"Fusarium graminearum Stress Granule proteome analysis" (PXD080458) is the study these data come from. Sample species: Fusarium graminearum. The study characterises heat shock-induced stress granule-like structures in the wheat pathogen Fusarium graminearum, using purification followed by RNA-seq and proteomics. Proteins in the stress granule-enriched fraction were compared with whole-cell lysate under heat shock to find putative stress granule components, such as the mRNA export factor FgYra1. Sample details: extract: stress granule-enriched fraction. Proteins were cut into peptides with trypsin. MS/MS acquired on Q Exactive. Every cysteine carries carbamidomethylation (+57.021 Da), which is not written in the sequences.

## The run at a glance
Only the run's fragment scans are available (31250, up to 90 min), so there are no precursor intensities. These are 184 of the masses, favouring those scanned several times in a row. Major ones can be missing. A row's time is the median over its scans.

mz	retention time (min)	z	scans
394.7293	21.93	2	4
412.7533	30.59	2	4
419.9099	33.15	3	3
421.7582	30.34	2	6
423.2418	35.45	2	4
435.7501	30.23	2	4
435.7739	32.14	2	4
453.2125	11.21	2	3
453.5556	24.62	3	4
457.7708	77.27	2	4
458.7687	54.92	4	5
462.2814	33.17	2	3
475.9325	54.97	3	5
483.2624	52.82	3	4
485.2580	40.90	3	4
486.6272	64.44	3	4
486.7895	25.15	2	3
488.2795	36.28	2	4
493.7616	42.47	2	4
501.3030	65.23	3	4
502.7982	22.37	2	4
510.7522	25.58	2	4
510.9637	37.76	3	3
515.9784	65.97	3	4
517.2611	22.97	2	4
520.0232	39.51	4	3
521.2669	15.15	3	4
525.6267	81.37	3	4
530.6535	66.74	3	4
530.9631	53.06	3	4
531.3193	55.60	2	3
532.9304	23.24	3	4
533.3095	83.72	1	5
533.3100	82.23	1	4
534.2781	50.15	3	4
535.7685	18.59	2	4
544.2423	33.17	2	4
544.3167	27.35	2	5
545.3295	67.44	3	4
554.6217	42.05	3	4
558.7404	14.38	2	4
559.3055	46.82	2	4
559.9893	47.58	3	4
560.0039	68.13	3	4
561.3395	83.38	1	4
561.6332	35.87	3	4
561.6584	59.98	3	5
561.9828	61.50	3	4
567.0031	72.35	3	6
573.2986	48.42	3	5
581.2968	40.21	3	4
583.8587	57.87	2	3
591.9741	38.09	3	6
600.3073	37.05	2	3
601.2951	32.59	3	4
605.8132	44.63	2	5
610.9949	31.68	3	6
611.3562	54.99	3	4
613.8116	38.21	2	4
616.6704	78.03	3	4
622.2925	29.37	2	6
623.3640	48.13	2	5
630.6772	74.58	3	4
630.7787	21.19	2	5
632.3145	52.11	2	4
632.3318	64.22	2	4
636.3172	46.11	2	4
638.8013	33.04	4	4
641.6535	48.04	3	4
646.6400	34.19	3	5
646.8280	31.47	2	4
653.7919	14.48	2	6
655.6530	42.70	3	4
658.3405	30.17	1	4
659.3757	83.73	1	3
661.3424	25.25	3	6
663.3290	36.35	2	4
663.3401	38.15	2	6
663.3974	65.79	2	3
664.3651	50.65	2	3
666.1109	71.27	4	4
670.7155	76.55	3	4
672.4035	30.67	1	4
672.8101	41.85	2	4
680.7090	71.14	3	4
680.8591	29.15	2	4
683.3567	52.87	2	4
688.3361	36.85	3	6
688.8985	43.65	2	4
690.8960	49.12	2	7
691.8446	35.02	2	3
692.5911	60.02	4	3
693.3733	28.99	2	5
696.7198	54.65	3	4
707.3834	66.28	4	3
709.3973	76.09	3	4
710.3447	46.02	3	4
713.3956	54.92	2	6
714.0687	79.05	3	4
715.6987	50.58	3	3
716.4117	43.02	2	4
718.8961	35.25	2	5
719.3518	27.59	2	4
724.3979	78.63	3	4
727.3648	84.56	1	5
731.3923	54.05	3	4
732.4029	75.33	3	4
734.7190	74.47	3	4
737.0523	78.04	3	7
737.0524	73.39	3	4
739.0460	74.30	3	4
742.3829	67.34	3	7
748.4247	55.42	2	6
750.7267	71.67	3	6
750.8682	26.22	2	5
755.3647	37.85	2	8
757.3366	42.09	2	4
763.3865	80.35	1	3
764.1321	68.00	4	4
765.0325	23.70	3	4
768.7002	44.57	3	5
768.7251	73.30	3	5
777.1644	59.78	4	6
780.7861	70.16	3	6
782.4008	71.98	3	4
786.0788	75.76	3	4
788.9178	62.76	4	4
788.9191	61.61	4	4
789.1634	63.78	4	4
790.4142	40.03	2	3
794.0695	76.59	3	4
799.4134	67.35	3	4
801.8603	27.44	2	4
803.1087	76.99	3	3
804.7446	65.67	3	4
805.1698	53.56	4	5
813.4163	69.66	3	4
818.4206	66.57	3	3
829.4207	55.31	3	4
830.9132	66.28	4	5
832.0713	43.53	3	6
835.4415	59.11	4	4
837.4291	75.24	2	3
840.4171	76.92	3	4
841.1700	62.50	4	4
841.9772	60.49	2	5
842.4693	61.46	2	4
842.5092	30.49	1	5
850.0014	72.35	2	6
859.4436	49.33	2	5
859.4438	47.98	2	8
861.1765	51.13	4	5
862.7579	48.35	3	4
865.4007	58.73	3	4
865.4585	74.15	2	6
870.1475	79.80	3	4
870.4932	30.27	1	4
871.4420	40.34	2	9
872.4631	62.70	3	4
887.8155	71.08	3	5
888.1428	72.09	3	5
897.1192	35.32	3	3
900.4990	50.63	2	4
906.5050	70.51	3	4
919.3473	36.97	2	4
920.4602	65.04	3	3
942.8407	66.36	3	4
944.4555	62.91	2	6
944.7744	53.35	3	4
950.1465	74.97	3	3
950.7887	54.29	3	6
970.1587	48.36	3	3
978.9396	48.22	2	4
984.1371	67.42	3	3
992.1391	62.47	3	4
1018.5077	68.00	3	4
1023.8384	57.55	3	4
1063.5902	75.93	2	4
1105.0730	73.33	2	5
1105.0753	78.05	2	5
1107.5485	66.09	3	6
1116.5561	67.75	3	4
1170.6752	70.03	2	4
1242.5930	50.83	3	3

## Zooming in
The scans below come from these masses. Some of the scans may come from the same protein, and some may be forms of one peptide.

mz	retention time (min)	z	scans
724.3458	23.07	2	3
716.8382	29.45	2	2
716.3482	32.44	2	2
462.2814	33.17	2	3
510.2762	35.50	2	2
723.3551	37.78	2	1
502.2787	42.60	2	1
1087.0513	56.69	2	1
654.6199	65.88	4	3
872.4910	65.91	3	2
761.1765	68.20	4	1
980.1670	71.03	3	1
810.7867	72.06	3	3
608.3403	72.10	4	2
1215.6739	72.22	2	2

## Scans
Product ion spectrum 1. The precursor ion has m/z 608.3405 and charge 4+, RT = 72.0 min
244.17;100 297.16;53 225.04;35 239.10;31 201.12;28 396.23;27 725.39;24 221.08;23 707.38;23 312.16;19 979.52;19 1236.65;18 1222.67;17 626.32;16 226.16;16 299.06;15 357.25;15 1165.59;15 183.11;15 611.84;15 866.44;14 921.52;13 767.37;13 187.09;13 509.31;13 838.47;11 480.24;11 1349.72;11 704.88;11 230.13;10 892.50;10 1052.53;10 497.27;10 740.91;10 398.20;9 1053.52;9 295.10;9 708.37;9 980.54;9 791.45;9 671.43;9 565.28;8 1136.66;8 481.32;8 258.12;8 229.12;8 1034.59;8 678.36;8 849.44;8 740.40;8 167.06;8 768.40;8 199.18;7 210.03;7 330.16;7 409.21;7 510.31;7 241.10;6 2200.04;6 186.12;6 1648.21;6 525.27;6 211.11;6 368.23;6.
Assigned peaks: 244.17 is y2, 357.25 is y3, 921.52 is y8, 1034.59 is y9, 1222.67 is y11, 611.84 is y11^2, 704.88 is y12^2, 740.40 is y13^2, 229.12 is b2, 330.16 is b3, 626.32 is b6, 725.39 is b7, 838.47 is b8, 226.16 is y2-H2O, 211.11 is b2-H2O, 312.16 is b3-H2O, 409.21 is b4-H2O, 480.24 is b5-H2O, 707.38 is b7-H2O, 201.12 is a2, 297.16 is PAQ internal, 396.23 is PAQV internal, 398.20 is TPAQ internal, 509.31 is PAQVI internal
Ranking:
* EVTPAQVILAWSTLDNHVVIPK 0.99

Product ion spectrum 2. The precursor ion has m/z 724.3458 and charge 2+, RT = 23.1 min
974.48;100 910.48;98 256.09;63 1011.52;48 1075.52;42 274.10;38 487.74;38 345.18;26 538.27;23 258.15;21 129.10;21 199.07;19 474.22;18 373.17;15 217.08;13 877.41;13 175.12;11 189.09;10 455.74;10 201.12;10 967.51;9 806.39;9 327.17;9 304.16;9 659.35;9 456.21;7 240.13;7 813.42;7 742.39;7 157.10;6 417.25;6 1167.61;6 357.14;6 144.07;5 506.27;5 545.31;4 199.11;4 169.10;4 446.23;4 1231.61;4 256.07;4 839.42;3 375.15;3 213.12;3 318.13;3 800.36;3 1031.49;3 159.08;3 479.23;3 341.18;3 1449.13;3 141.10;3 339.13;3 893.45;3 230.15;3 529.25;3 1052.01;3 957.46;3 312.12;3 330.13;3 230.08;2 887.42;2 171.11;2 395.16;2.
Assigned peaks: 175.12 is y1, 304.16 is y2, 417.25 is y3, 545.31 is y4, 659.35 is y5, 806.39 is y6, 974.48 is y8, 487.74 is y8^2, 1075.52 is y9, 538.27 is y9^2, 1231.61 is y11, 217.08 is b2, 274.10 is b3, 373.17 is b4, 474.22 is b5, 742.39 is y6-CH4SO, 910.48 is y8-CH4SO, 957.46 is y8-NH3, 455.74 is y8-CH4SO^2, 479.23 is y8-NH3^2, 1011.52 is y9-CH4SO, 506.27 is y9-CH4SO^2, 1167.61 is y11-CH4SO, 199.07 is b2-H2O, 256.09 is b3-H2O, 456.21 is b5-H2O, 189.09 is a2, 345.18 is a4, 446.23 is a5, 129.10 is GV-CO internal, 141.10 is PA-CO internal, 157.10 is GV internal, 159.08 is TG internal, 169.10 is PA internal, 171.11 is TP-CO internal, 199.11 is TP internal, 201.12 is VT internal, 240.13 is TGV-H2O internal, 258.15 is TGV internal
Ranking:
* DTGVTPAM(ox)NQIER 0.99

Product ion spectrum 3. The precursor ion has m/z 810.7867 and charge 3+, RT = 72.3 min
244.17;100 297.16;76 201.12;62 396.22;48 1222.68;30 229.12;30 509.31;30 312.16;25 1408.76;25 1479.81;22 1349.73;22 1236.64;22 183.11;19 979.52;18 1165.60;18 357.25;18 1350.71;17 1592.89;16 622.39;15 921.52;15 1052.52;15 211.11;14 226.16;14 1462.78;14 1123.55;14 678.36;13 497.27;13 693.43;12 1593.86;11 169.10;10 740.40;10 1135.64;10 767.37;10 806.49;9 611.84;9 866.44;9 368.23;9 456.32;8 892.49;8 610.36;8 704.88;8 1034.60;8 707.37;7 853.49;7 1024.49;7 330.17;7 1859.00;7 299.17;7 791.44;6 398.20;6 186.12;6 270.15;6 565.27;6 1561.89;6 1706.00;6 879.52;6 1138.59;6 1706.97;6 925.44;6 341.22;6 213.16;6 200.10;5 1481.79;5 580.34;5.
Same neutral mass as scan 1, at another charge and at about the same time. The peaks in common include that scan's y2, y3, y8, y9, y11, y11^2, y12^2 and y13^2.
Assigned peaks: 244.17 is y2, 357.25 is y3, 456.32 is y4, 806.49 is y7, 921.52 is y8, 1034.60 is y9, 1135.64 is y10, 1222.68 is y11, 611.84 is y11^2, 1408.76 is y12, 704.88 is y12^2, 1479.81 is y13, 740.40 is y13^2, 1592.89 is y14, 853.49 is y15^2, 229.12 is b2, 330.17 is b3, 226.16 is y2-H2O, 1462.78 is y13-NH3, 211.11 is b2-H2O, 312.16 is b3-H2O, 707.37 is b7-H2O, 979.52 is b18-NH3^2, 201.12 is a2, 169.10 is PA internal, 200.10 is AQ internal, 213.16 is VI internal, 270.15 is TPA internal, 297.16 is PAQ internal, 299.17 is AQV internal, 341.22 is QVI internal, 396.22 is PAQV internal, 398.20 is TPAQ internal, 509.31 is PAQVI internal, 622.39 is PAQVIL internal
Ranking:
* EVTPAQVILAWSTLDNHVVIPK 0.99

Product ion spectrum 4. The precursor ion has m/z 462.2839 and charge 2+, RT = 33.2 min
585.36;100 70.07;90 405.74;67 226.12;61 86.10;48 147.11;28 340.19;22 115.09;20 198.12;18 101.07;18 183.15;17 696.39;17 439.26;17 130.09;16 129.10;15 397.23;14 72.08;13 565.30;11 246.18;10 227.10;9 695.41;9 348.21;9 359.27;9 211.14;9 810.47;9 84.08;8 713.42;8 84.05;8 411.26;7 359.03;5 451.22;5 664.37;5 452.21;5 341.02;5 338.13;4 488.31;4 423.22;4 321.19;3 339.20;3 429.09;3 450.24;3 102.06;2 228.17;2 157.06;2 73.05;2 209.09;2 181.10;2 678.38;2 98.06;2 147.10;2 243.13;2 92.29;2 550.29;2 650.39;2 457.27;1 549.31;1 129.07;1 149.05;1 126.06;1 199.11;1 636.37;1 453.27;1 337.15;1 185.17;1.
Assigned peaks: 147.11 is y1, 246.18 is y2, 359.27 is y3, 488.31 is y4, 585.36 is y5, 713.42 is y6, 810.47 is y7, 405.74 is y7^2, 211.14 is b2, 339.20 is b3, 565.30 is b5, 678.38 is b6, 129.10 is y1-H2O, 130.09 is y1-NH3, 228.17 is y2-H2O, 695.41 is y6-H2O, 696.39 is y6-NH3, 348.21 is y6-H2O^2, 397.23 is y7-NH3^2, 321.19 is b3-H2O, 183.15 is a2, 650.39 is a6, 453.27 is parent-H2O^2, 198.12 is PQ-CO internal, 199.11 is PE-CO internal, 209.09 is PE-H2O internal, 226.12 is PQ internal, 227.10 is PE internal, 243.13 is EL internal, 340.19 is PEL internal, 439.26 is PELV internal, 452.21 is PQPE internal, 664.37 is PQPELV internal, 70.07 is immonium P, 72.08 is immonium V, 84.05 is immonium E-H2O, 84.08 is immonium K-NH3, 86.10 is immonium L/I, 101.07 is immonium Q, 102.06 is immonium E
Ranking:
* LPQPELVK 0.99

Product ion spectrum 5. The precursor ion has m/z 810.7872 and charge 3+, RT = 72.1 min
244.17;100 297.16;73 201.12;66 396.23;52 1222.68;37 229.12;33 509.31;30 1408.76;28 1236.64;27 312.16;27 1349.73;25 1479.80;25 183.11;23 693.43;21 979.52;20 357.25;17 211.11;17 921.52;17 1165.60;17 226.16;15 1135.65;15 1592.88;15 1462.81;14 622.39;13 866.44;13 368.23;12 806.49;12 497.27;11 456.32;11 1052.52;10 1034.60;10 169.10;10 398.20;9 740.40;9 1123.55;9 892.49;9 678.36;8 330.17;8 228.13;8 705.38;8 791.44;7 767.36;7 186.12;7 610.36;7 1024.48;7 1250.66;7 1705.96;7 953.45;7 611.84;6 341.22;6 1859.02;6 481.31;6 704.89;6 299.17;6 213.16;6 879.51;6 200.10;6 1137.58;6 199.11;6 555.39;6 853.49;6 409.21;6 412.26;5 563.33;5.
Same precursor as scan 3 and at about the same time. Recurring here: scan 3's y11, y11^2, y12, y12^2, y13, y13^2, y14 and y15^2.
Assigned peaks: 244.17 is y2, 357.25 is y3, 456.32 is y4, 555.39 is y5, 806.49 is y7, 921.52 is y8, 1034.60 is y9, 1135.65 is y10, 1222.68 is y11, 611.84 is y11^2, 1408.76 is y12, 704.89 is y12^2, 1479.80 is y13, 740.40 is y13^2, 1592.88 is y14, 1705.96 is y15, 853.49 is y15^2, 229.12 is b2, 330.17 is b3, 226.16 is y2-H2O, 211.11 is b2-H2O, 312.16 is b3-H2O, 409.21 is b4-H2O, 201.12 is a2, 169.10 is PA internal, 199.11 is TP internal, 200.10 is AQ internal, 213.16 is VI internal, 228.13 is QV internal, 297.16 is PAQ internal, 299.17 is AQV internal, 341.22 is QVI internal, 396.23 is PAQV internal, 398.20 is TPAQ internal, 412.26 is AQVI internal, 509.31 is PAQVI internal, 622.39 is PAQVIL internal
Ranking:
* EVTPAQVILAWSTLDNHVVIPK 0.99

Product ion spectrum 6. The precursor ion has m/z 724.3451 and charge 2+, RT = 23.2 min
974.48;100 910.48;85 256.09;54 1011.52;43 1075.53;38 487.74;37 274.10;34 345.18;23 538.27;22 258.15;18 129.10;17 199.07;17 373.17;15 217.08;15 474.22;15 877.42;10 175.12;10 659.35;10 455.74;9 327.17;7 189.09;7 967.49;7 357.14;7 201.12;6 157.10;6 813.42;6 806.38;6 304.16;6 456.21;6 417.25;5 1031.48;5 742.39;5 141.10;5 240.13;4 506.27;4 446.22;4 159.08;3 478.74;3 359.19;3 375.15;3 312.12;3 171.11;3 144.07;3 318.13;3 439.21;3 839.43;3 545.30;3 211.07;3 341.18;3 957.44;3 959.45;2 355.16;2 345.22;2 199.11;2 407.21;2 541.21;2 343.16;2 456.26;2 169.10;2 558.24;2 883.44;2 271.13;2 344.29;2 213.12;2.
The same precursor as scan 2 and at about the same time. Shared peaks include scan 2's y3, y4, y5, y6, y8, y8^2, y9 and y9^2.
Assigned peaks: 175.12 is y1, 304.16 is y2, 417.25 is y3, 545.30 is y4, 659.35 is y5, 806.38 is y6, 877.42 is y7, 439.21 is y7^2, 974.48 is y8, 487.74 is y8^2, 1075.53 is y9, 538.27 is y9^2, 217.08 is b2, 274.10 is b3, 373.17 is b4, 474.22 is b5, 742.39 is y6-CH4SO, 813.42 is y7-CH4SO, 407.21 is y7-CH4SO^2, 910.48 is y8-CH4SO, 957.44 is y8-NH3, 455.74 is y8-CH4SO^2, 478.74 is y8-H2O^2, 1011.52 is y9-CH4SO, 506.27 is y9-CH4SO^2, 199.07 is b2-H2O, 256.09 is b3-H2O, 355.16 is b4-H2O, 456.21 is b5-H2O, 189.09 is a2, 345.18 is a4, 446.22 is a5, 129.10 is GV-CO internal, 141.10 is PA-CO internal, 157.10 is GV internal, 159.08 is TG internal, 169.10 is PA internal, 171.11 is TP-CO internal, 199.11 is TP internal, 201.12 is VT internal, 240.13 is TGV-H2O internal, 258.15 is TGV internal, 359.19 is TGVT internal, 558.24 is PAM(ox)NQ internal
Ranking:
* DTGVTPAM(ox)NQIER 0.99

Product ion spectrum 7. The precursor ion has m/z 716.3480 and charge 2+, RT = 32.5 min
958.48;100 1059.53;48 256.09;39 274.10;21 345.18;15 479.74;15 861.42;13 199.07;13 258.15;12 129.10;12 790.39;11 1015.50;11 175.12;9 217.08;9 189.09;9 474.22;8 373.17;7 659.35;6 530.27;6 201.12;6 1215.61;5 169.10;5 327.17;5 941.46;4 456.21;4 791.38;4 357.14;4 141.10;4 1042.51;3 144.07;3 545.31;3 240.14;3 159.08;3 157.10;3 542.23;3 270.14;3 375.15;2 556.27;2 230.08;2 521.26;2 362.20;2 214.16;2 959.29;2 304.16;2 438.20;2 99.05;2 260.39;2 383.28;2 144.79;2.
Against scan 6, this peptide measures about 15.99 Da lighter. Recurring here: that scan's b2, b3, b4, b5, y1, y2, y4 and y5. Shifted by that mass, divided by the ion's charge: that scan's y6 to 790.39, y7 to 861.42, y8 to 958.48, y8^2 to 479.74, y9 to 1059.53.
Assigned peaks: 175.12 is y1, 304.16 is y2, 545.31 is y4, 659.35 is y5, 790.39 is y6, 861.42 is y7, 958.48 is y8, 479.74 is y8^2, 1059.53 is y9, 530.27 is y9^2, 1215.61 is y11, 217.08 is b2, 274.10 is b3, 373.17 is b4, 474.22 is b5, 941.46 is y8-NH3, 1042.51 is y9-NH3, 521.26 is y9-H2O^2, 199.07 is b2-H2O, 256.09 is b3-H2O, 456.21 is b5-H2O, 189.09 is a2, 345.18 is a4, 129.10 is GV-CO internal, 141.10 is PA-CO internal, 157.10 is GV internal, 159.08 is TG internal, 169.10 is PA internal, 201.12 is VT internal, 240.14 is TGV-H2O internal, 258.15 is TGV internal, 270.14 is TPA internal
Ranking:
* DTGVTPAMNQIER 0.99

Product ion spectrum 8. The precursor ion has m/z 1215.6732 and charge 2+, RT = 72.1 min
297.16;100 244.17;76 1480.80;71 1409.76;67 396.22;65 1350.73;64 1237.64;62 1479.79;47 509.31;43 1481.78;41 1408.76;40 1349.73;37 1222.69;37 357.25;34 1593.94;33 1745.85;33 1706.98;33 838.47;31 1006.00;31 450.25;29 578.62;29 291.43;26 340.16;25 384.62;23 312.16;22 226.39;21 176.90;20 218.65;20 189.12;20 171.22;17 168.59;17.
Same neutral mass as scan 1, at another charge and at about the same time. Shared peaks include that scan's b8, y2, y3 and y11.
Assigned peaks: 244.17 is y2, 357.25 is y3, 1222.69 is y11, 1408.76 is y12, 1479.79 is y13, 838.47 is b8, 312.16 is b3-H2O, 297.16 is PAQ internal, 396.22 is PAQV internal, 450.25 is NHVV internal, 509.31 is PAQVI internal, 1409.76 is y12 13C, 1480.80 is y13 13C
Ranking:
* EVTPAQVILAWSTLDNHVVIPK 0.90

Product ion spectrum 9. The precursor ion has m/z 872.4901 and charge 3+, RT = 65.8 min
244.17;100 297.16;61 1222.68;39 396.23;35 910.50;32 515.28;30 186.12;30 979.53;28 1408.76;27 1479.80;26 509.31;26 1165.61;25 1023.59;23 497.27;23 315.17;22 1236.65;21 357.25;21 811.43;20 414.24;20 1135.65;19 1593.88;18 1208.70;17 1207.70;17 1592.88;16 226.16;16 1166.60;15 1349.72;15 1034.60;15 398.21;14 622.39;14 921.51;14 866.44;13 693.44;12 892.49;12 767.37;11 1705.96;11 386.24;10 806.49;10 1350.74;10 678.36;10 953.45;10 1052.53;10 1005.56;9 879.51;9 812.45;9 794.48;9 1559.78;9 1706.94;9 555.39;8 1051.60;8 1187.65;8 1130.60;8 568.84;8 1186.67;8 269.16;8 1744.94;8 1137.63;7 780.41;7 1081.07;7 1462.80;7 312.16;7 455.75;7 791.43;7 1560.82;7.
Relative to scan 5, this peptide measures about 185.11 Da heavier. The peaks in common include that scan's y8, y9, y10, y11, y12, y13, y14 and y15. Shifted by that mass: scan 5's b2 to 414.24 (b4 here), b3 to 515.28 (b5 here).
Assigned peaks: 244.17 is y2, 357.25 is y3, 555.39 is y5, 806.49 is y7, 921.51 is y8, 1034.60 is y9, 1135.65 is y10, 1222.68 is y11, 1408.76 is y12, 1479.80 is y13, 1592.88 is y14, 1705.96 is y15, 186.12 is b2, 315.17 is b3, 414.24 is b4, 515.28 is b5, 811.43 is b8, 910.50 is b9, 455.75 is b9^2, 1023.59 is b10, 568.84 is b11^2, 1207.70 is b12, 791.43 is b15^2, 1186.67 is b22^2, 226.16 is y2-H2O, 297.16 is b3-H2O, 396.23 is b4-H2O, 497.27 is b5-H2O, 892.49 is b9-H2O, 1462.80 is b14-H2O, 386.24 is a4, 398.21 is TPAQ internal, 509.31 is PAQVI internal, 622.39 is PAQVIL internal, 1208.70 is b12 13C, 1593.88 is y14 13C
Ranking:
* GKEVTPAQVILAWSTLDNHVVIPK 0.99

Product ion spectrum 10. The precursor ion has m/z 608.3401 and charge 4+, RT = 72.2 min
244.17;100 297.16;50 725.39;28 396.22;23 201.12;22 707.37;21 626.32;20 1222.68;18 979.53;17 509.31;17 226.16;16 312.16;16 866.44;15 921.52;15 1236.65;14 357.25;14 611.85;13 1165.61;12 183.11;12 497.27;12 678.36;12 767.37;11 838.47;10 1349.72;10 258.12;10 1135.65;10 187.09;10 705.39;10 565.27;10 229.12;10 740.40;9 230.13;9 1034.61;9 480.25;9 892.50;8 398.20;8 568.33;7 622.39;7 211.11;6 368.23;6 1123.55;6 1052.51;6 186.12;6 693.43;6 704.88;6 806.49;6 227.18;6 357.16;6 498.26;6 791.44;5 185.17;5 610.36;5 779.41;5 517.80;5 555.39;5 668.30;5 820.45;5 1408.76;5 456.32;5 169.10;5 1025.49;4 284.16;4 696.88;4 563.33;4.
The same neutral mass as scan 8, at another charge and at about the same time. Shared peaks include scan 8's b8, y2, y3, y11 and y12.
Assigned peaks: 244.17 is y2, 357.25 is y3, 456.32 is y4, 555.39 is y5, 806.49 is y7, 921.52 is y8, 1034.61 is y9, 517.80 is y9^2, 1135.65 is y10, 568.33 is y10^2, 1222.68 is y11, 611.85 is y11^2, 1408.76 is y12, 704.88 is y12^2, 740.40 is y13^2, 229.12 is b2, 498.26 is b5, 626.32 is b6, 725.39 is b7, 838.47 is b8, 226.16 is y2-H2O, 211.11 is b2-H2O, 312.16 is b3-H2O, 480.25 is b5-H2O, 707.37 is b7-H2O, 820.45 is b8-H2O, 201.12 is a2, 169.10 is PA internal, 227.18 is IL internal, 230.13 is AW-CO internal, 258.12 is AW internal, 297.16 is PAQ internal, 396.22 is PAQV internal, 398.20 is TPAQ internal, 509.31 is PAQVI internal, 622.39 is PAQVIL internal, 705.39 is y12^2 13C
Ranking:
* EVTPAQVILAWSTLDNHVVIPK 0.99

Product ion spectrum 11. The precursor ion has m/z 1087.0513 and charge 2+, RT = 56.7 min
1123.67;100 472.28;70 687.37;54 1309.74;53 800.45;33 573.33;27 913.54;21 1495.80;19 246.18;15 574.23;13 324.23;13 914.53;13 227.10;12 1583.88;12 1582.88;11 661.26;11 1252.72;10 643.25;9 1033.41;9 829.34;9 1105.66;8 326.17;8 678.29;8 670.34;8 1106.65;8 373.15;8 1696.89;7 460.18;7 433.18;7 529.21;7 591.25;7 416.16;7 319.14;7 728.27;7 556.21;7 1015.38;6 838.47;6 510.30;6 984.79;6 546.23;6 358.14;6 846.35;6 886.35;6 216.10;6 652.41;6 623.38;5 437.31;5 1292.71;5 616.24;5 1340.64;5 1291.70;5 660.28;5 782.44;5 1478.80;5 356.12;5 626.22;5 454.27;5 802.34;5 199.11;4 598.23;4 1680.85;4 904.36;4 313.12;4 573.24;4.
Assigned peaks: 246.18 is y2, 472.28 is y4, 573.33 is y5, 687.37 is y6, 800.45 is y7, 913.54 is y8, 1123.67 is y10, 1252.72 is y11, 1309.74 is y12, 1495.80 is y13, 1696.89 is y15, 591.25 is b6, 678.29 is b7, 454.27 is y4-H2O, 670.34 is y6-NH3, 782.44 is y7-H2O, 1105.66 is y10-H2O, 1106.65 is y10-NH3, 1292.71 is y12-NH3, 1478.80 is y13-NH3, 460.18 is b5-NH3, 573.24 is b6-H2O, 574.23 is b6-NH3, 660.28 is b7-H2O, 661.26 is b7-NH3, 846.35 is b8-H2O, 904.36 is b9-NH3, 1033.41 is b10-NH3, 199.11 is TP internal, 216.10 is NT internal, 227.10 is EP internal, 319.14 is FGN internal, 324.23 is PLL internal, 326.17 is PEV internal, 373.15 is GNNS internal, 433.18 is FGNN internal, 437.31 is PLLI internal
Ranking:
* SAFGNNSWGEPLLINTPEVK 0.99

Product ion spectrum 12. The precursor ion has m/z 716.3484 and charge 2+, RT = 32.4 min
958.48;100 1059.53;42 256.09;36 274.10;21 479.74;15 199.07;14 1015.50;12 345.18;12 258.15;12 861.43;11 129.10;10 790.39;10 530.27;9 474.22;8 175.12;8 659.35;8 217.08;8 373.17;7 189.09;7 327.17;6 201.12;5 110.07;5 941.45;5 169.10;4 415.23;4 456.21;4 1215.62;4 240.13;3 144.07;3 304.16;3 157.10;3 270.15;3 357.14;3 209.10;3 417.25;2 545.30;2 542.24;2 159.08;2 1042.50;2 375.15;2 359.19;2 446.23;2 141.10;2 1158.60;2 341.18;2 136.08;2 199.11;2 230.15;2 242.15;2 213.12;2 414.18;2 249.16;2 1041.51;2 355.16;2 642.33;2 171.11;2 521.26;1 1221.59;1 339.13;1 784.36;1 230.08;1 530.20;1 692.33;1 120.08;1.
Same precursor as scan 7 and at about the same time. Recurring here: scan 7's y5, y6, y7, y8, y8^2, y9, y9^2 and y11.
Assigned peaks: 175.12 is y1, 304.16 is y2, 417.25 is y3, 545.30 is y4, 659.35 is y5, 790.39 is y6, 861.43 is y7, 958.48 is y8, 479.74 is y8^2, 1059.53 is y9, 530.27 is y9^2, 1158.60 is y10, 1215.62 is y11, 217.08 is b2, 274.10 is b3, 373.17 is b4, 474.22 is b5, 642.33 is y5-NH3, 941.45 is y8-NH3, 1041.51 is y9-H2O, 1042.50 is y9-NH3, 521.26 is y9-H2O^2, 199.07 is b2-H2O, 256.09 is b3-H2O, 355.16 is b4-H2O, 456.21 is b5-H2O, 189.09 is a2, 345.18 is a4, 446.23 is a5, 129.10 is GV-CO internal, 141.10 is PA-CO internal, 157.10 is GV internal, 159.08 is TG internal, 169.10 is PA internal, 171.11 is TP-CO internal, 199.11 is TP internal, 201.12 is VT internal, 240.13 is TGV-H2O internal, 242.15 is QI internal, 258.15 is TGV internal, 270.15 is TPA internal, 359.19 is TGVT internal, 414.18 is PAMN internal, 542.24 is PAMNQ internal
Ranking:
* DTGVTPAMNQIER 0.99

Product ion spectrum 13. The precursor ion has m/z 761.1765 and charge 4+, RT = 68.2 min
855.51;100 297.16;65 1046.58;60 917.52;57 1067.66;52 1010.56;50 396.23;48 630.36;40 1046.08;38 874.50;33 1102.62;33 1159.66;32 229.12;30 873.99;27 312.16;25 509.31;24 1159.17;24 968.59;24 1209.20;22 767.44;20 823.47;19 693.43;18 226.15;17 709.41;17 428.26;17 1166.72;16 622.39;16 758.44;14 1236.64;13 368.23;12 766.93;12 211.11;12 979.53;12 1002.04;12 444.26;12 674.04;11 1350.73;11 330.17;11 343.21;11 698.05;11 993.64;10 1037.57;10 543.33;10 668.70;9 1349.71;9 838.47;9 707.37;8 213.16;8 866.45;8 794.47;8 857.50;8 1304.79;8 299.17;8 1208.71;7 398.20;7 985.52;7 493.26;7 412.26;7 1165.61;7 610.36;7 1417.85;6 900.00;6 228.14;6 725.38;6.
Compared with scan 5, the neutral mass is about 611.34 Da heavier. Recurring here: that scan's b2 and b3. Moved by the same mass: scan 5's y2 to 855.51 (y8 here), y3 to 968.59 (y9 here), y4 to 1067.66 (y10 here), y5 to 1166.72 (y11 here), y7 to 1417.85 (y13 here).
Assigned peaks: 343.21 is y3, 444.26 is y4, 543.33 is y5, 630.36 is y6, 758.44 is y7, 855.51 is y8, 428.26 is y8^2, 968.59 is y9, 1067.66 is y10, 1166.72 is y11, 1417.85 is y13, 709.41 is y13^2, 766.93 is y14^2, 823.47 is y15^2, 873.99 is y16^2, 917.52 is y17^2, 1010.56 is y18^2, 674.04 is y18^3, 1046.08 is y19^2, 1102.62 is y20^2, 1159.17 is y21^2, 1208.71 is y22^2, 229.12 is b2, 330.17 is b3, 725.38 is b7, 838.47 is b8, 1037.57 is b19^2, 1002.04 is y18-NH3^2, 211.11 is b2-H2O, 312.16 is b3-H2O, 707.37 is b7-H2O, 213.16 is VI internal, 226.15 is PK internal, 228.14 is QV internal, 297.16 is PAQ internal, 299.17 is AQV internal, 396.23 is PAQV internal, 398.20 is TPAQ internal, 412.26 is AQVI internal, 509.31 is PAQVI internal, 610.36 is PKSVTP internal, 622.39 is PAQVIL internal, 1046.58 is y19^2 13C
Ranking:
* EVTPAQVILAWSTLDNHVVIPKSVTPAR 0.99

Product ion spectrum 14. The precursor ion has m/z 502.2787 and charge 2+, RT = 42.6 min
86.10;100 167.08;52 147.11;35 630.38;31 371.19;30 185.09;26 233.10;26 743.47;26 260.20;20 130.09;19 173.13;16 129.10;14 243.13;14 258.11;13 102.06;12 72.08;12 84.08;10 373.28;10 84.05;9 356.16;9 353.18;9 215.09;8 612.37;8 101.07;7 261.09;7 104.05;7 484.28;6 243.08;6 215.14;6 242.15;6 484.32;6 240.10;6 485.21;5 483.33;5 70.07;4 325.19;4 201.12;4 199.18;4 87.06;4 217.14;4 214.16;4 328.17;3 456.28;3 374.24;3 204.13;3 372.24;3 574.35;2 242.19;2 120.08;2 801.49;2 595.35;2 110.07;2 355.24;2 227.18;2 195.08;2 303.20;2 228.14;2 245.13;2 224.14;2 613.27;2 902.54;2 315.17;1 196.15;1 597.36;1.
Assigned peaks: 147.11 is y1, 260.20 is y2, 373.28 is y3, 630.38 is y5, 743.47 is y6, 372.24 is y6^2, 261.09 is b2, 129.10 is y1-H2O, 130.09 is y1-NH3, 242.19 is y2-H2O, 483.33 is y4-H2O, 612.37 is y5-H2O, 243.08 is b2-H2O, 356.16 is b3-H2O, 485.21 is b4-H2O, 613.27 is b5-H2O, 102.06 is a1, 233.10 is a2, 199.18 is II-CO internal, 214.16 is QI-CO internal, 215.14 is LE-CO internal, 217.14 is ML-CO internal, 227.18 is II internal, 240.10 is EQ-H2O internal, 242.15 is QI internal, 243.13 is LE internal, 245.13 is ML internal, 258.11 is EQ internal, 353.18 is LEQ-H2O internal, 355.24 is QII internal, 371.19 is LEQ internal, 484.28 is LEQI internal, 84.05 is immonium E-H2O, 84.08 is immonium K-NH3, 86.10 is immonium L/I, 101.07 is immonium Q, 104.05 is immonium M
Ranking:
* EMLEQIIK 0.99
Probably co-isolated: SLNLSIAVGK (2+, m/z 501.30): 201.12 is b2, 204.13 is y2, 303.20 is y3, 315.17 is b3, 374.24 is y4, 801.49 is y8

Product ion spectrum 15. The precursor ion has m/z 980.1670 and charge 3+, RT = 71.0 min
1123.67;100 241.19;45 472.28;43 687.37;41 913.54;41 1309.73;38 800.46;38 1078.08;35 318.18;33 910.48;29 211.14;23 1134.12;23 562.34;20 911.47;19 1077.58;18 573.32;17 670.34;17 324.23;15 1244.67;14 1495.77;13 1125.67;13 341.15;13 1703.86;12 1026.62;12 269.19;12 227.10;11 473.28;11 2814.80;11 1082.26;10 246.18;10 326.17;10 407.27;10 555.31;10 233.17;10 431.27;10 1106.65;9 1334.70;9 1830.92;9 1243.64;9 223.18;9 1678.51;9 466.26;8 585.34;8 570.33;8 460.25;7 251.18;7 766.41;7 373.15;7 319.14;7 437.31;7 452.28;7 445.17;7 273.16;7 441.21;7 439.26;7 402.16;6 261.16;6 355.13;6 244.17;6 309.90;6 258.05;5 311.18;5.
Compared with scan 11, the neutral mass is about 765.39 Da heavier. The peaks in common include scan 11's y2, y4, y5, y6, y7, y8, y10 and y12.
Assigned peaks: 246.18 is y2, 472.28 is y4, 573.32 is y5, 687.37 is y6, 800.46 is y7, 913.54 is y8, 1026.62 is y9, 1123.67 is y10, 562.34 is y10^2, 1309.73 is y12, 318.18 is b3, 431.27 is b4, 766.41 is b7, 555.31 is y5-H2O, 670.34 is y6-NH3, 1106.65 is y10-NH3, 585.34 is b6-H2O, 211.14 is PL internal, 227.10 is EP internal, 233.17 is IF-CO internal, 261.16 is IF internal, 319.14 is FGN internal, 324.23 is PLL internal, 326.17 is PEV internal, 373.15 is GNNS internal, 437.31 is PLLI internal
Ranking:
* GIFLTAYSAFGNNSWGEPLLINTPEVK 0.90

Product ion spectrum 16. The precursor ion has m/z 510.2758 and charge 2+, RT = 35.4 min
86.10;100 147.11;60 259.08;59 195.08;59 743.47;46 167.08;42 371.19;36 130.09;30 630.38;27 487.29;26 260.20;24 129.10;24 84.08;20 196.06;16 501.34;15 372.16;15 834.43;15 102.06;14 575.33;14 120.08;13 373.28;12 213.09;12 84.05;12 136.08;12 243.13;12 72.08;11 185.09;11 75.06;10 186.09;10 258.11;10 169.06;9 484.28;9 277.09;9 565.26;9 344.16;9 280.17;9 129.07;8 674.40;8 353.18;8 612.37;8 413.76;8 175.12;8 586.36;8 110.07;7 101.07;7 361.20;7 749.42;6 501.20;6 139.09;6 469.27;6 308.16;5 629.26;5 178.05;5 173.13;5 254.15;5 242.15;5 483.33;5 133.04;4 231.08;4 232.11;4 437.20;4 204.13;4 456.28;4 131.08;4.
Compared with scan 14, this peptide measures about 15.99 Da heavier. Shared peaks include scan 14's y1, y2, y3, y5 and y6. Shifted by that mass: scan 14's b2 to 277.09.
Assigned peaks: 147.11 is y1, 260.20 is y2, 373.28 is y3, 501.34 is y4, 630.38 is y5, 743.47 is y6, 277.09 is b2, 129.10 is y1-H2O, 130.09 is y1-NH3, 483.33 is y4-H2O, 612.37 is y5-H2O, 213.09 is b2-CH4SO, 259.08 is b2-H2O, 372.16 is b3-H2O, 501.20 is b4-H2O, 629.26 is b5-H2O, 102.06 is a1, 242.15 is QI internal, 243.13 is LE internal, 258.11 is EQ internal, 353.18 is LEQ-H2O internal, 371.19 is LEQ internal, 484.28 is LEQI internal, 84.05 is immonium E-H2O, 84.08 is immonium K-NH3, 86.10 is immonium L/I, 101.07 is immonium Q
Ranking:
* EM(ox)LEQIIK 0.99

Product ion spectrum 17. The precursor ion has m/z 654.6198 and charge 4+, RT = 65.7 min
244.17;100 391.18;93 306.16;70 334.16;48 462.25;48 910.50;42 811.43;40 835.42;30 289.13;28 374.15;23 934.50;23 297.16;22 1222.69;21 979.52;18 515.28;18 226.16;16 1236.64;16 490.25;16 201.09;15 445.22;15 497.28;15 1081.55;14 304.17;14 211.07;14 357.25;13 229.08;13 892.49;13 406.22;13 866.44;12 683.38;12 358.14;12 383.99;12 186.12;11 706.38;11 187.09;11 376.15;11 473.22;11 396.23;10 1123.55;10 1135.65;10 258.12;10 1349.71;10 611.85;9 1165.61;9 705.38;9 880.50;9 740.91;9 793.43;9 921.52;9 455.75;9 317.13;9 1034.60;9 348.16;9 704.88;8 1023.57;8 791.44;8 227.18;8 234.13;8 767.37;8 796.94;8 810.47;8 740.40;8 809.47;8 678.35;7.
Same neutral mass as scan 9, at another charge and at about the same time. Recurring here: scan 9's b10, b15^2, y2, y3, y8, y9, y10 and y11.
Assigned peaks: 244.17 is y2, 357.25 is y3, 921.52 is y8, 1034.60 is y9, 1135.65 is y10, 1222.69 is y11, 611.85 is y11^2, 704.88 is y12^2, 740.40 is y13^2, 796.94 is y14^2, 186.12 is b2, 515.28 is b5, 683.38 is b7, 811.43 is b8, 406.22 is b8^2, 910.50 is b9, 455.75 is b9^2, 1023.57 is b10, 740.91 is b14^2, 791.44 is b15^2, 226.16 is y2-H2O, 297.16 is b3-H2O, 396.23 is b4-H2O, 497.28 is b5-H2O, 793.43 is b8-H2O, 892.49 is b9-H2O, 705.38 is y12^2 13C
Ranking:
* GKEVTPAQVILAWSTLDNHVVIPK 0.99

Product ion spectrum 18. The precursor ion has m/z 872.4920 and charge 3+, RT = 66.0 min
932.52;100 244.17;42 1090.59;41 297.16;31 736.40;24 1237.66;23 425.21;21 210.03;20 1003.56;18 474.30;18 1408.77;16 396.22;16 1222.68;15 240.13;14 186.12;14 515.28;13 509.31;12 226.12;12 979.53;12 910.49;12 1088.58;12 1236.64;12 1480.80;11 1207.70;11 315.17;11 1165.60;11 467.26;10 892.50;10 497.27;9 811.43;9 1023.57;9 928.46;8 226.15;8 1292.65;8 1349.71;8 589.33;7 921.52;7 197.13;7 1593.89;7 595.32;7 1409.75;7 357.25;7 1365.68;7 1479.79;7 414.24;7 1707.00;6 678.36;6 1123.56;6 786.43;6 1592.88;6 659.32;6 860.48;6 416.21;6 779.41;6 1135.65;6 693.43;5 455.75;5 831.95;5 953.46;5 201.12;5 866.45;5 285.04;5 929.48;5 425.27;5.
The same neutral mass as scan 17, at another charge and at about the same time. Shared peaks include scan 17's b9, b9^2, b10, y2, y3, y8, y10 and y11.
Assigned peaks: 244.17 is y2, 357.25 is y3, 921.52 is y8, 1135.65 is y10, 1222.68 is y11, 1408.77 is y12, 1479.79 is y13, 1592.88 is y14, 186.12 is b2, 315.17 is b3, 414.24 is b4, 515.28 is b5, 811.43 is b8, 910.49 is b9, 455.75 is b9^2, 1023.57 is b10, 1207.70 is b12, 1480.80 is b14, 226.15 is y2-H2O, 297.16 is b3-H2O, 396.22 is b4-H2O, 497.27 is b5-H2O, 892.50 is b9-H2O, 509.31 is PAQVI internal, 1593.89 is y14 13C
Ranking:
* GKEVTPAQVILAWSTLDNHVVIPK 0.99

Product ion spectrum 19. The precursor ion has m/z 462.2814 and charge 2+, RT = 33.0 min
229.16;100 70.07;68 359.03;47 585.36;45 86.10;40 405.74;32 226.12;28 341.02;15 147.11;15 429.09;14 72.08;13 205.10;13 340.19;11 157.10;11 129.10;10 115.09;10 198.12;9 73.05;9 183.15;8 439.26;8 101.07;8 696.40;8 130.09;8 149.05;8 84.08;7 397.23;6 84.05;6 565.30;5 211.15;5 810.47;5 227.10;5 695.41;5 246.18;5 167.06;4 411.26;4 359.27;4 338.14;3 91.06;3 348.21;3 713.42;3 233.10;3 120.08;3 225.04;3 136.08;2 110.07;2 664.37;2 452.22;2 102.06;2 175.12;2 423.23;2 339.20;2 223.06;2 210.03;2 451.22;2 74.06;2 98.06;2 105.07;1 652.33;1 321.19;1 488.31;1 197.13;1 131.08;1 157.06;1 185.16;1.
The same precursor as scan 4 and at about the same time. Shared peaks include scan 4's y1, y2, y3, y4, y5, y6, y7 and y7^2.
Assigned peaks: 147.11 is y1, 246.18 is y2, 359.27 is y3, 488.31 is y4, 585.36 is y5, 713.42 is y6, 810.47 is y7, 405.74 is y7^2, 211.15 is b2, 339.20 is b3, 565.30 is b5, 129.10 is y1-H2O, 130.09 is y1-NH3, 229.16 is y2-NH3, 695.41 is y6-H2O, 696.40 is y6-NH3, 348.21 is y6-H2O^2, 397.23 is y7-NH3^2, 321.19 is b3-H2O, 183.15 is a2, 198.12 is PQ-CO internal, 226.12 is PQ internal, 227.10 is PE internal, 340.19 is PEL internal, 439.26 is PELV internal, 452.22 is PQPE internal, 664.37 is PQPELV internal, 70.07 is immonium P, 72.08 is immonium V, 84.05 is immonium E-H2O, 84.08 is immonium K-NH3, 86.10 is immonium L/I, 101.07 is immonium Q, 102.06 is immonium E
Ranking:
* LPQPELVK 0.99

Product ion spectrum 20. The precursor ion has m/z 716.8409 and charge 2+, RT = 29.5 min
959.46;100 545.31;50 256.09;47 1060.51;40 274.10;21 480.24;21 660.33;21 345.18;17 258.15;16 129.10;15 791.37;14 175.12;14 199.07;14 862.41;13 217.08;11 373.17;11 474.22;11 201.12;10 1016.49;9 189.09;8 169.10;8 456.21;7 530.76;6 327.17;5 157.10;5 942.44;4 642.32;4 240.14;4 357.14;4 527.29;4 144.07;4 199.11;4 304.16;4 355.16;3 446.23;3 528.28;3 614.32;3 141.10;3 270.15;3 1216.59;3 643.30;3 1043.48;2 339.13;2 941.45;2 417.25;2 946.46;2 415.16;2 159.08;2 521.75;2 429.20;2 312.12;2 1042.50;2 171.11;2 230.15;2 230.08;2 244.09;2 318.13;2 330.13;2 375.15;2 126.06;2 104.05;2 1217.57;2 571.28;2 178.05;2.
Compared with scan 12, this peptide measures about 0.99 Da heavier. Shared peaks include that scan's b2, b3, b4, b5, y1, y2, y3 and y4. Moved by the same mass, divided by the ion's charge: scan 12's y5 to 660.33, y6 to 791.37, y7 to 862.41, y8 to 959.46, y8^2 to 480.24.
Assigned peaks: 175.12 is y1, 304.16 is y2, 417.25 is y3, 545.31 is y4, 660.33 is y5, 791.37 is y6, 862.41 is y7, 959.46 is y8, 480.24 is y8^2, 1060.51 is y9, 530.76 is y9^2, 1216.59 is y11, 217.08 is b2, 274.10 is b3, 373.17 is b4, 474.22 is b5, 571.28 is b6, 527.29 is y4-H2O, 528.28 is y4-NH3, 643.30 is y5-NH3, 941.45 is y8-H2O, 942.44 is y8-NH3, 1042.50 is y9-H2O, 1043.48 is y9-NH3, 521.75 is y9-H2O^2, 199.07 is b2-H2O, 256.09 is b3-H2O, 355.16 is b4-H2O, 456.21 is b5-H2O, 189.09 is a2, 345.18 is a4, 446.23 is a5, 129.10 is GV-CO internal, 141.10 is PA-CO internal, 157.10 is GV internal, 159.08 is TG internal, 169.10 is PA internal, 171.11 is TP-CO internal, 199.11 is TP internal, 201.12 is VT internal, 240.14 is TGV-H2O internal, 244.09 is N(deam)Q internal, 258.15 is TGV internal, 270.15 is TPA internal, 415.16 is PAMN(deam) internal, 104.05 is immonium M
Ranking:
* DTGVTPAMN(deam)QIER 0.99

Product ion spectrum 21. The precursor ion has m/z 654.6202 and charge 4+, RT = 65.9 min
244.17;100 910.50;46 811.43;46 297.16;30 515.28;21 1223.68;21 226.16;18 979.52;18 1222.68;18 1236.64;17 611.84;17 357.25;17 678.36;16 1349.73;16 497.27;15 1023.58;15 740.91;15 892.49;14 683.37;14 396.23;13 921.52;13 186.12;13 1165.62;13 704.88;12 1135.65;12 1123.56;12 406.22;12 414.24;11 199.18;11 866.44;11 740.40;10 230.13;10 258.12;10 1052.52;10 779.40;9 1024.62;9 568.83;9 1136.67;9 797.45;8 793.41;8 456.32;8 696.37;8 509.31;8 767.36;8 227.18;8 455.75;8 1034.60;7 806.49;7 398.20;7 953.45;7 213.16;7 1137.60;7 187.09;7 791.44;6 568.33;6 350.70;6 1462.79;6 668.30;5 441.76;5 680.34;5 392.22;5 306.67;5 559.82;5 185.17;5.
Same precursor as scan 17 and at about the same time. Recurring here: that scan's y3, y8, y9, y10, y11, y11^2, y12^2 and y13^2.
Assigned peaks: 244.17 is y2, 357.25 is y3, 456.32 is y4, 806.49 is y7, 921.52 is y8, 1034.60 is y9, 1135.65 is y10, 568.33 is y10^2, 1222.68 is y11, 611.84 is y11^2, 704.88 is y12^2, 740.40 is y13^2, 186.12 is b2, 414.24 is b4, 515.28 is b5, 306.67 is b6^2, 683.37 is b7, 811.43 is b8, 406.22 is b8^2, 910.50 is b9, 455.75 is b9^2, 1023.58 is b10, 1136.67 is b11, 740.91 is b14^2, 791.44 is b15^2, 226.16 is y2-H2O, 559.82 is y10-NH3^2, 696.37 is y12-NH3^2, 297.16 is b3-H2O, 396.23 is b4-H2O, 497.27 is b5-H2O, 793.41 is b8-H2O, 892.49 is b9-H2O, 185.17 is VI-CO internal, 199.18 is IL-CO internal, 213.16 is VI internal, 227.18 is IL internal, 230.13 is AW-CO internal, 258.12 is AW internal, 398.20 is TPAQ internal, 509.31 is PAQVI internal, 568.83 is y10^2 13C, 1223.68 is y11 13C
Ranking:
* GKEVTPAQVILAWSTLDNHVVIPK 0.99

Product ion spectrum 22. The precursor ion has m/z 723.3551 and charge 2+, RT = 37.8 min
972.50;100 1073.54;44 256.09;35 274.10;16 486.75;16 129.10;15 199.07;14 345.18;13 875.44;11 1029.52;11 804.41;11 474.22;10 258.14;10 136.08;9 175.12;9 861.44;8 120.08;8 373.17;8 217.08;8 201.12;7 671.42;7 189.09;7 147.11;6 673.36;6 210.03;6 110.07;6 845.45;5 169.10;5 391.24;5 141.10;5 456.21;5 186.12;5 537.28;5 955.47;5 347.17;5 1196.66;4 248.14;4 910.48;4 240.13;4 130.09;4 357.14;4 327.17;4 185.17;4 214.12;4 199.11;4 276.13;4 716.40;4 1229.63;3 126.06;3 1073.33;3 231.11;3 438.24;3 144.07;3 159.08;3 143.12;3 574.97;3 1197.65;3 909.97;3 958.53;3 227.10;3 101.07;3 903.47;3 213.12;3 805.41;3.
Against scan 12, this peptide measures about 14.01 Da heavier. Recurring here: that scan's b2, b3, b4, b5 and y1. Moved by the same mass, divided by the ion's charge: that scan's y5 to 673.36, y6 to 804.41, y7 to 875.44, y8 to 972.50, y8^2 to 486.75.
Assigned peaks: 175.12 is y1, 673.36 is y5, 804.41 is y6, 875.44 is y7, 972.50 is y8, 486.75 is y8^2, 1073.54 is y9, 537.28 is y9^2, 1229.63 is y11, 217.08 is b2, 274.10 is b3, 373.17 is b4, 474.22 is b5, 955.47 is y8-NH3, 199.07 is b2-H2O, 256.09 is b3-H2O, 456.21 is b5-H2O, 189.09 is a2, 345.18 is a4, 141.10 is PA-CO internal, 159.08 is TG internal, 169.10 is PA internal, 199.11 is TP internal, 201.12 is VT internal, 240.13 is TGV-H2O internal, 258.14 is TGV internal, 101.07 is immonium Q
Ranking:
* DTGVTPAMNQIE(me)R 0.85
* something unlisted 0.15

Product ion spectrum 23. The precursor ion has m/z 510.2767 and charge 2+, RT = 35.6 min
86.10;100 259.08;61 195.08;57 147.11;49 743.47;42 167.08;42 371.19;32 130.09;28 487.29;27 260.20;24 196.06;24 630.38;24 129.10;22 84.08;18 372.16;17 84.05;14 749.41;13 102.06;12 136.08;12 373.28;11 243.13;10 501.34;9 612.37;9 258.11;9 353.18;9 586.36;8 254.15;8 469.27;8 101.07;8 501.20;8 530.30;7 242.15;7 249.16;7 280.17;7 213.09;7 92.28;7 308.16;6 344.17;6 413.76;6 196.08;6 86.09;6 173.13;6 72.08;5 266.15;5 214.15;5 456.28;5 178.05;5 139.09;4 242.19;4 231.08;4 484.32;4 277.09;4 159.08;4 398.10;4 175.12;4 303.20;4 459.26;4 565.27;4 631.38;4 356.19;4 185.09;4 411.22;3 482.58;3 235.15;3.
The same precursor as scan 16 and at about the same time. Recurring here: scan 16's b2, y1, y2, y3, y4, y5 and y6.
Assigned peaks: 147.11 is y1, 260.20 is y2, 373.28 is y3, 501.34 is y4, 630.38 is y5, 743.47 is y6, 277.09 is b2, 129.10 is y1-H2O, 130.09 is y1-NH3, 242.19 is y2-H2O, 612.37 is y5-H2O, 213.09 is b2-CH4SO, 259.08 is b2-H2O, 372.16 is b3-H2O, 501.20 is b4-H2O, 102.06 is a1, 214.15 is QI-CO internal, 242.15 is QI internal, 243.13 is LE internal, 258.11 is EQ internal, 353.18 is LEQ-H2O internal, 371.19 is LEQ internal, 84.05 is immonium E-H2O, 84.08 is immonium K-NH3, 86.10 is immonium L/I, 101.07 is immonium Q
Ranking:
* EM(ox)LEQIIK 0.99

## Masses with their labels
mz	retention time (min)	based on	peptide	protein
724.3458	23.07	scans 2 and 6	DTGVTPAM(ox)NQIER	NADP-dependent oxidoreductase domain-containing protein (A0A4U9FBU3)
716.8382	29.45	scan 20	DTGVTPAMN(deam)QIER	NADP-dependent oxidoreductase domain-containing protein (A0A4U9FBU3)
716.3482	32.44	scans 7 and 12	DTGVTPAMNQIER	NADP-dependent oxidoreductase domain-containing protein (A0A4U9FBU3)
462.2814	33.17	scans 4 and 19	LPQPELVK	NADP-dependent oxidoreductase domain-containing protein (A0A4U9FBU3)
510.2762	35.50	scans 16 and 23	EM(ox)LEQIIK	NADP-dependent oxidoreductase domain-containing protein (A0A4U9FBU3)
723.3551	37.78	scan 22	DTGVTPAMNQIE(me)R	NADP-dependent oxidoreductase domain-containing protein (A0A4U9FBU3)
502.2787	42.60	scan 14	EMLEQIIK	NADP-dependent oxidoreductase domain-containing protein (A0A4U9FBU3)
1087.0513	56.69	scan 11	SAFGNNSWGEPLLINTPEVK	NADP-dependent oxidoreductase domain-containing protein (A0A4U9FBU3)
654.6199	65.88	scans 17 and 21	GKEVTPAQVILAWSTLDNHVVIPK	NADP-dependent oxidoreductase domain-containing protein (A0A4U9FBU3)
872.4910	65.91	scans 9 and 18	GKEVTPAQVILAWSTLDNHVVIPK	NADP-dependent oxidoreductase domain-containing protein (A0A4U9FBU3)
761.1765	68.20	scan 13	EVTPAQVILAWSTLDNHVVIPKSVTPAR	NADP-dependent oxidoreductase domain-containing protein (A0A4U9FBU3)
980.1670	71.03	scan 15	GIFLTAYSAFGNNSWGEPLLINTPEVK	NADP-dependent oxidoreductase domain-containing protein (A0A4U9FBU3)
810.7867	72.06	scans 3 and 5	EVTPAQVILAWSTLDNHVVIPK	NADP-dependent oxidoreductase domain-containing protein (A0A4U9FBU3)
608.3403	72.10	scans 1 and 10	EVTPAQVILAWSTLDNHVVIPK	NADP-dependent oxidoreductase domain-containing protein (A0A4U9FBU3)
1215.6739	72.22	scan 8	EVTPAQVILAWSTLDNHVVIPK	NADP-dependent oxidoreductase domain-containing protein (A0A4U9FBU3)

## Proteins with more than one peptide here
- Scans 1, 2, 3, 4, 5, 6, 7, 8, 9, 10, 11, 12, 13, 14, 15, 16, 17, 18, 19, 20, 21, 22 and 23: 8 peptides of NADP-dependent oxidoreductase domain-containing protein (FUG_LOCUS416613, A0A4U9FBU3, Gibberella zeae). These scans cover residues 170-190, 194-201, 207-233 and 244-273 of its 332 residues.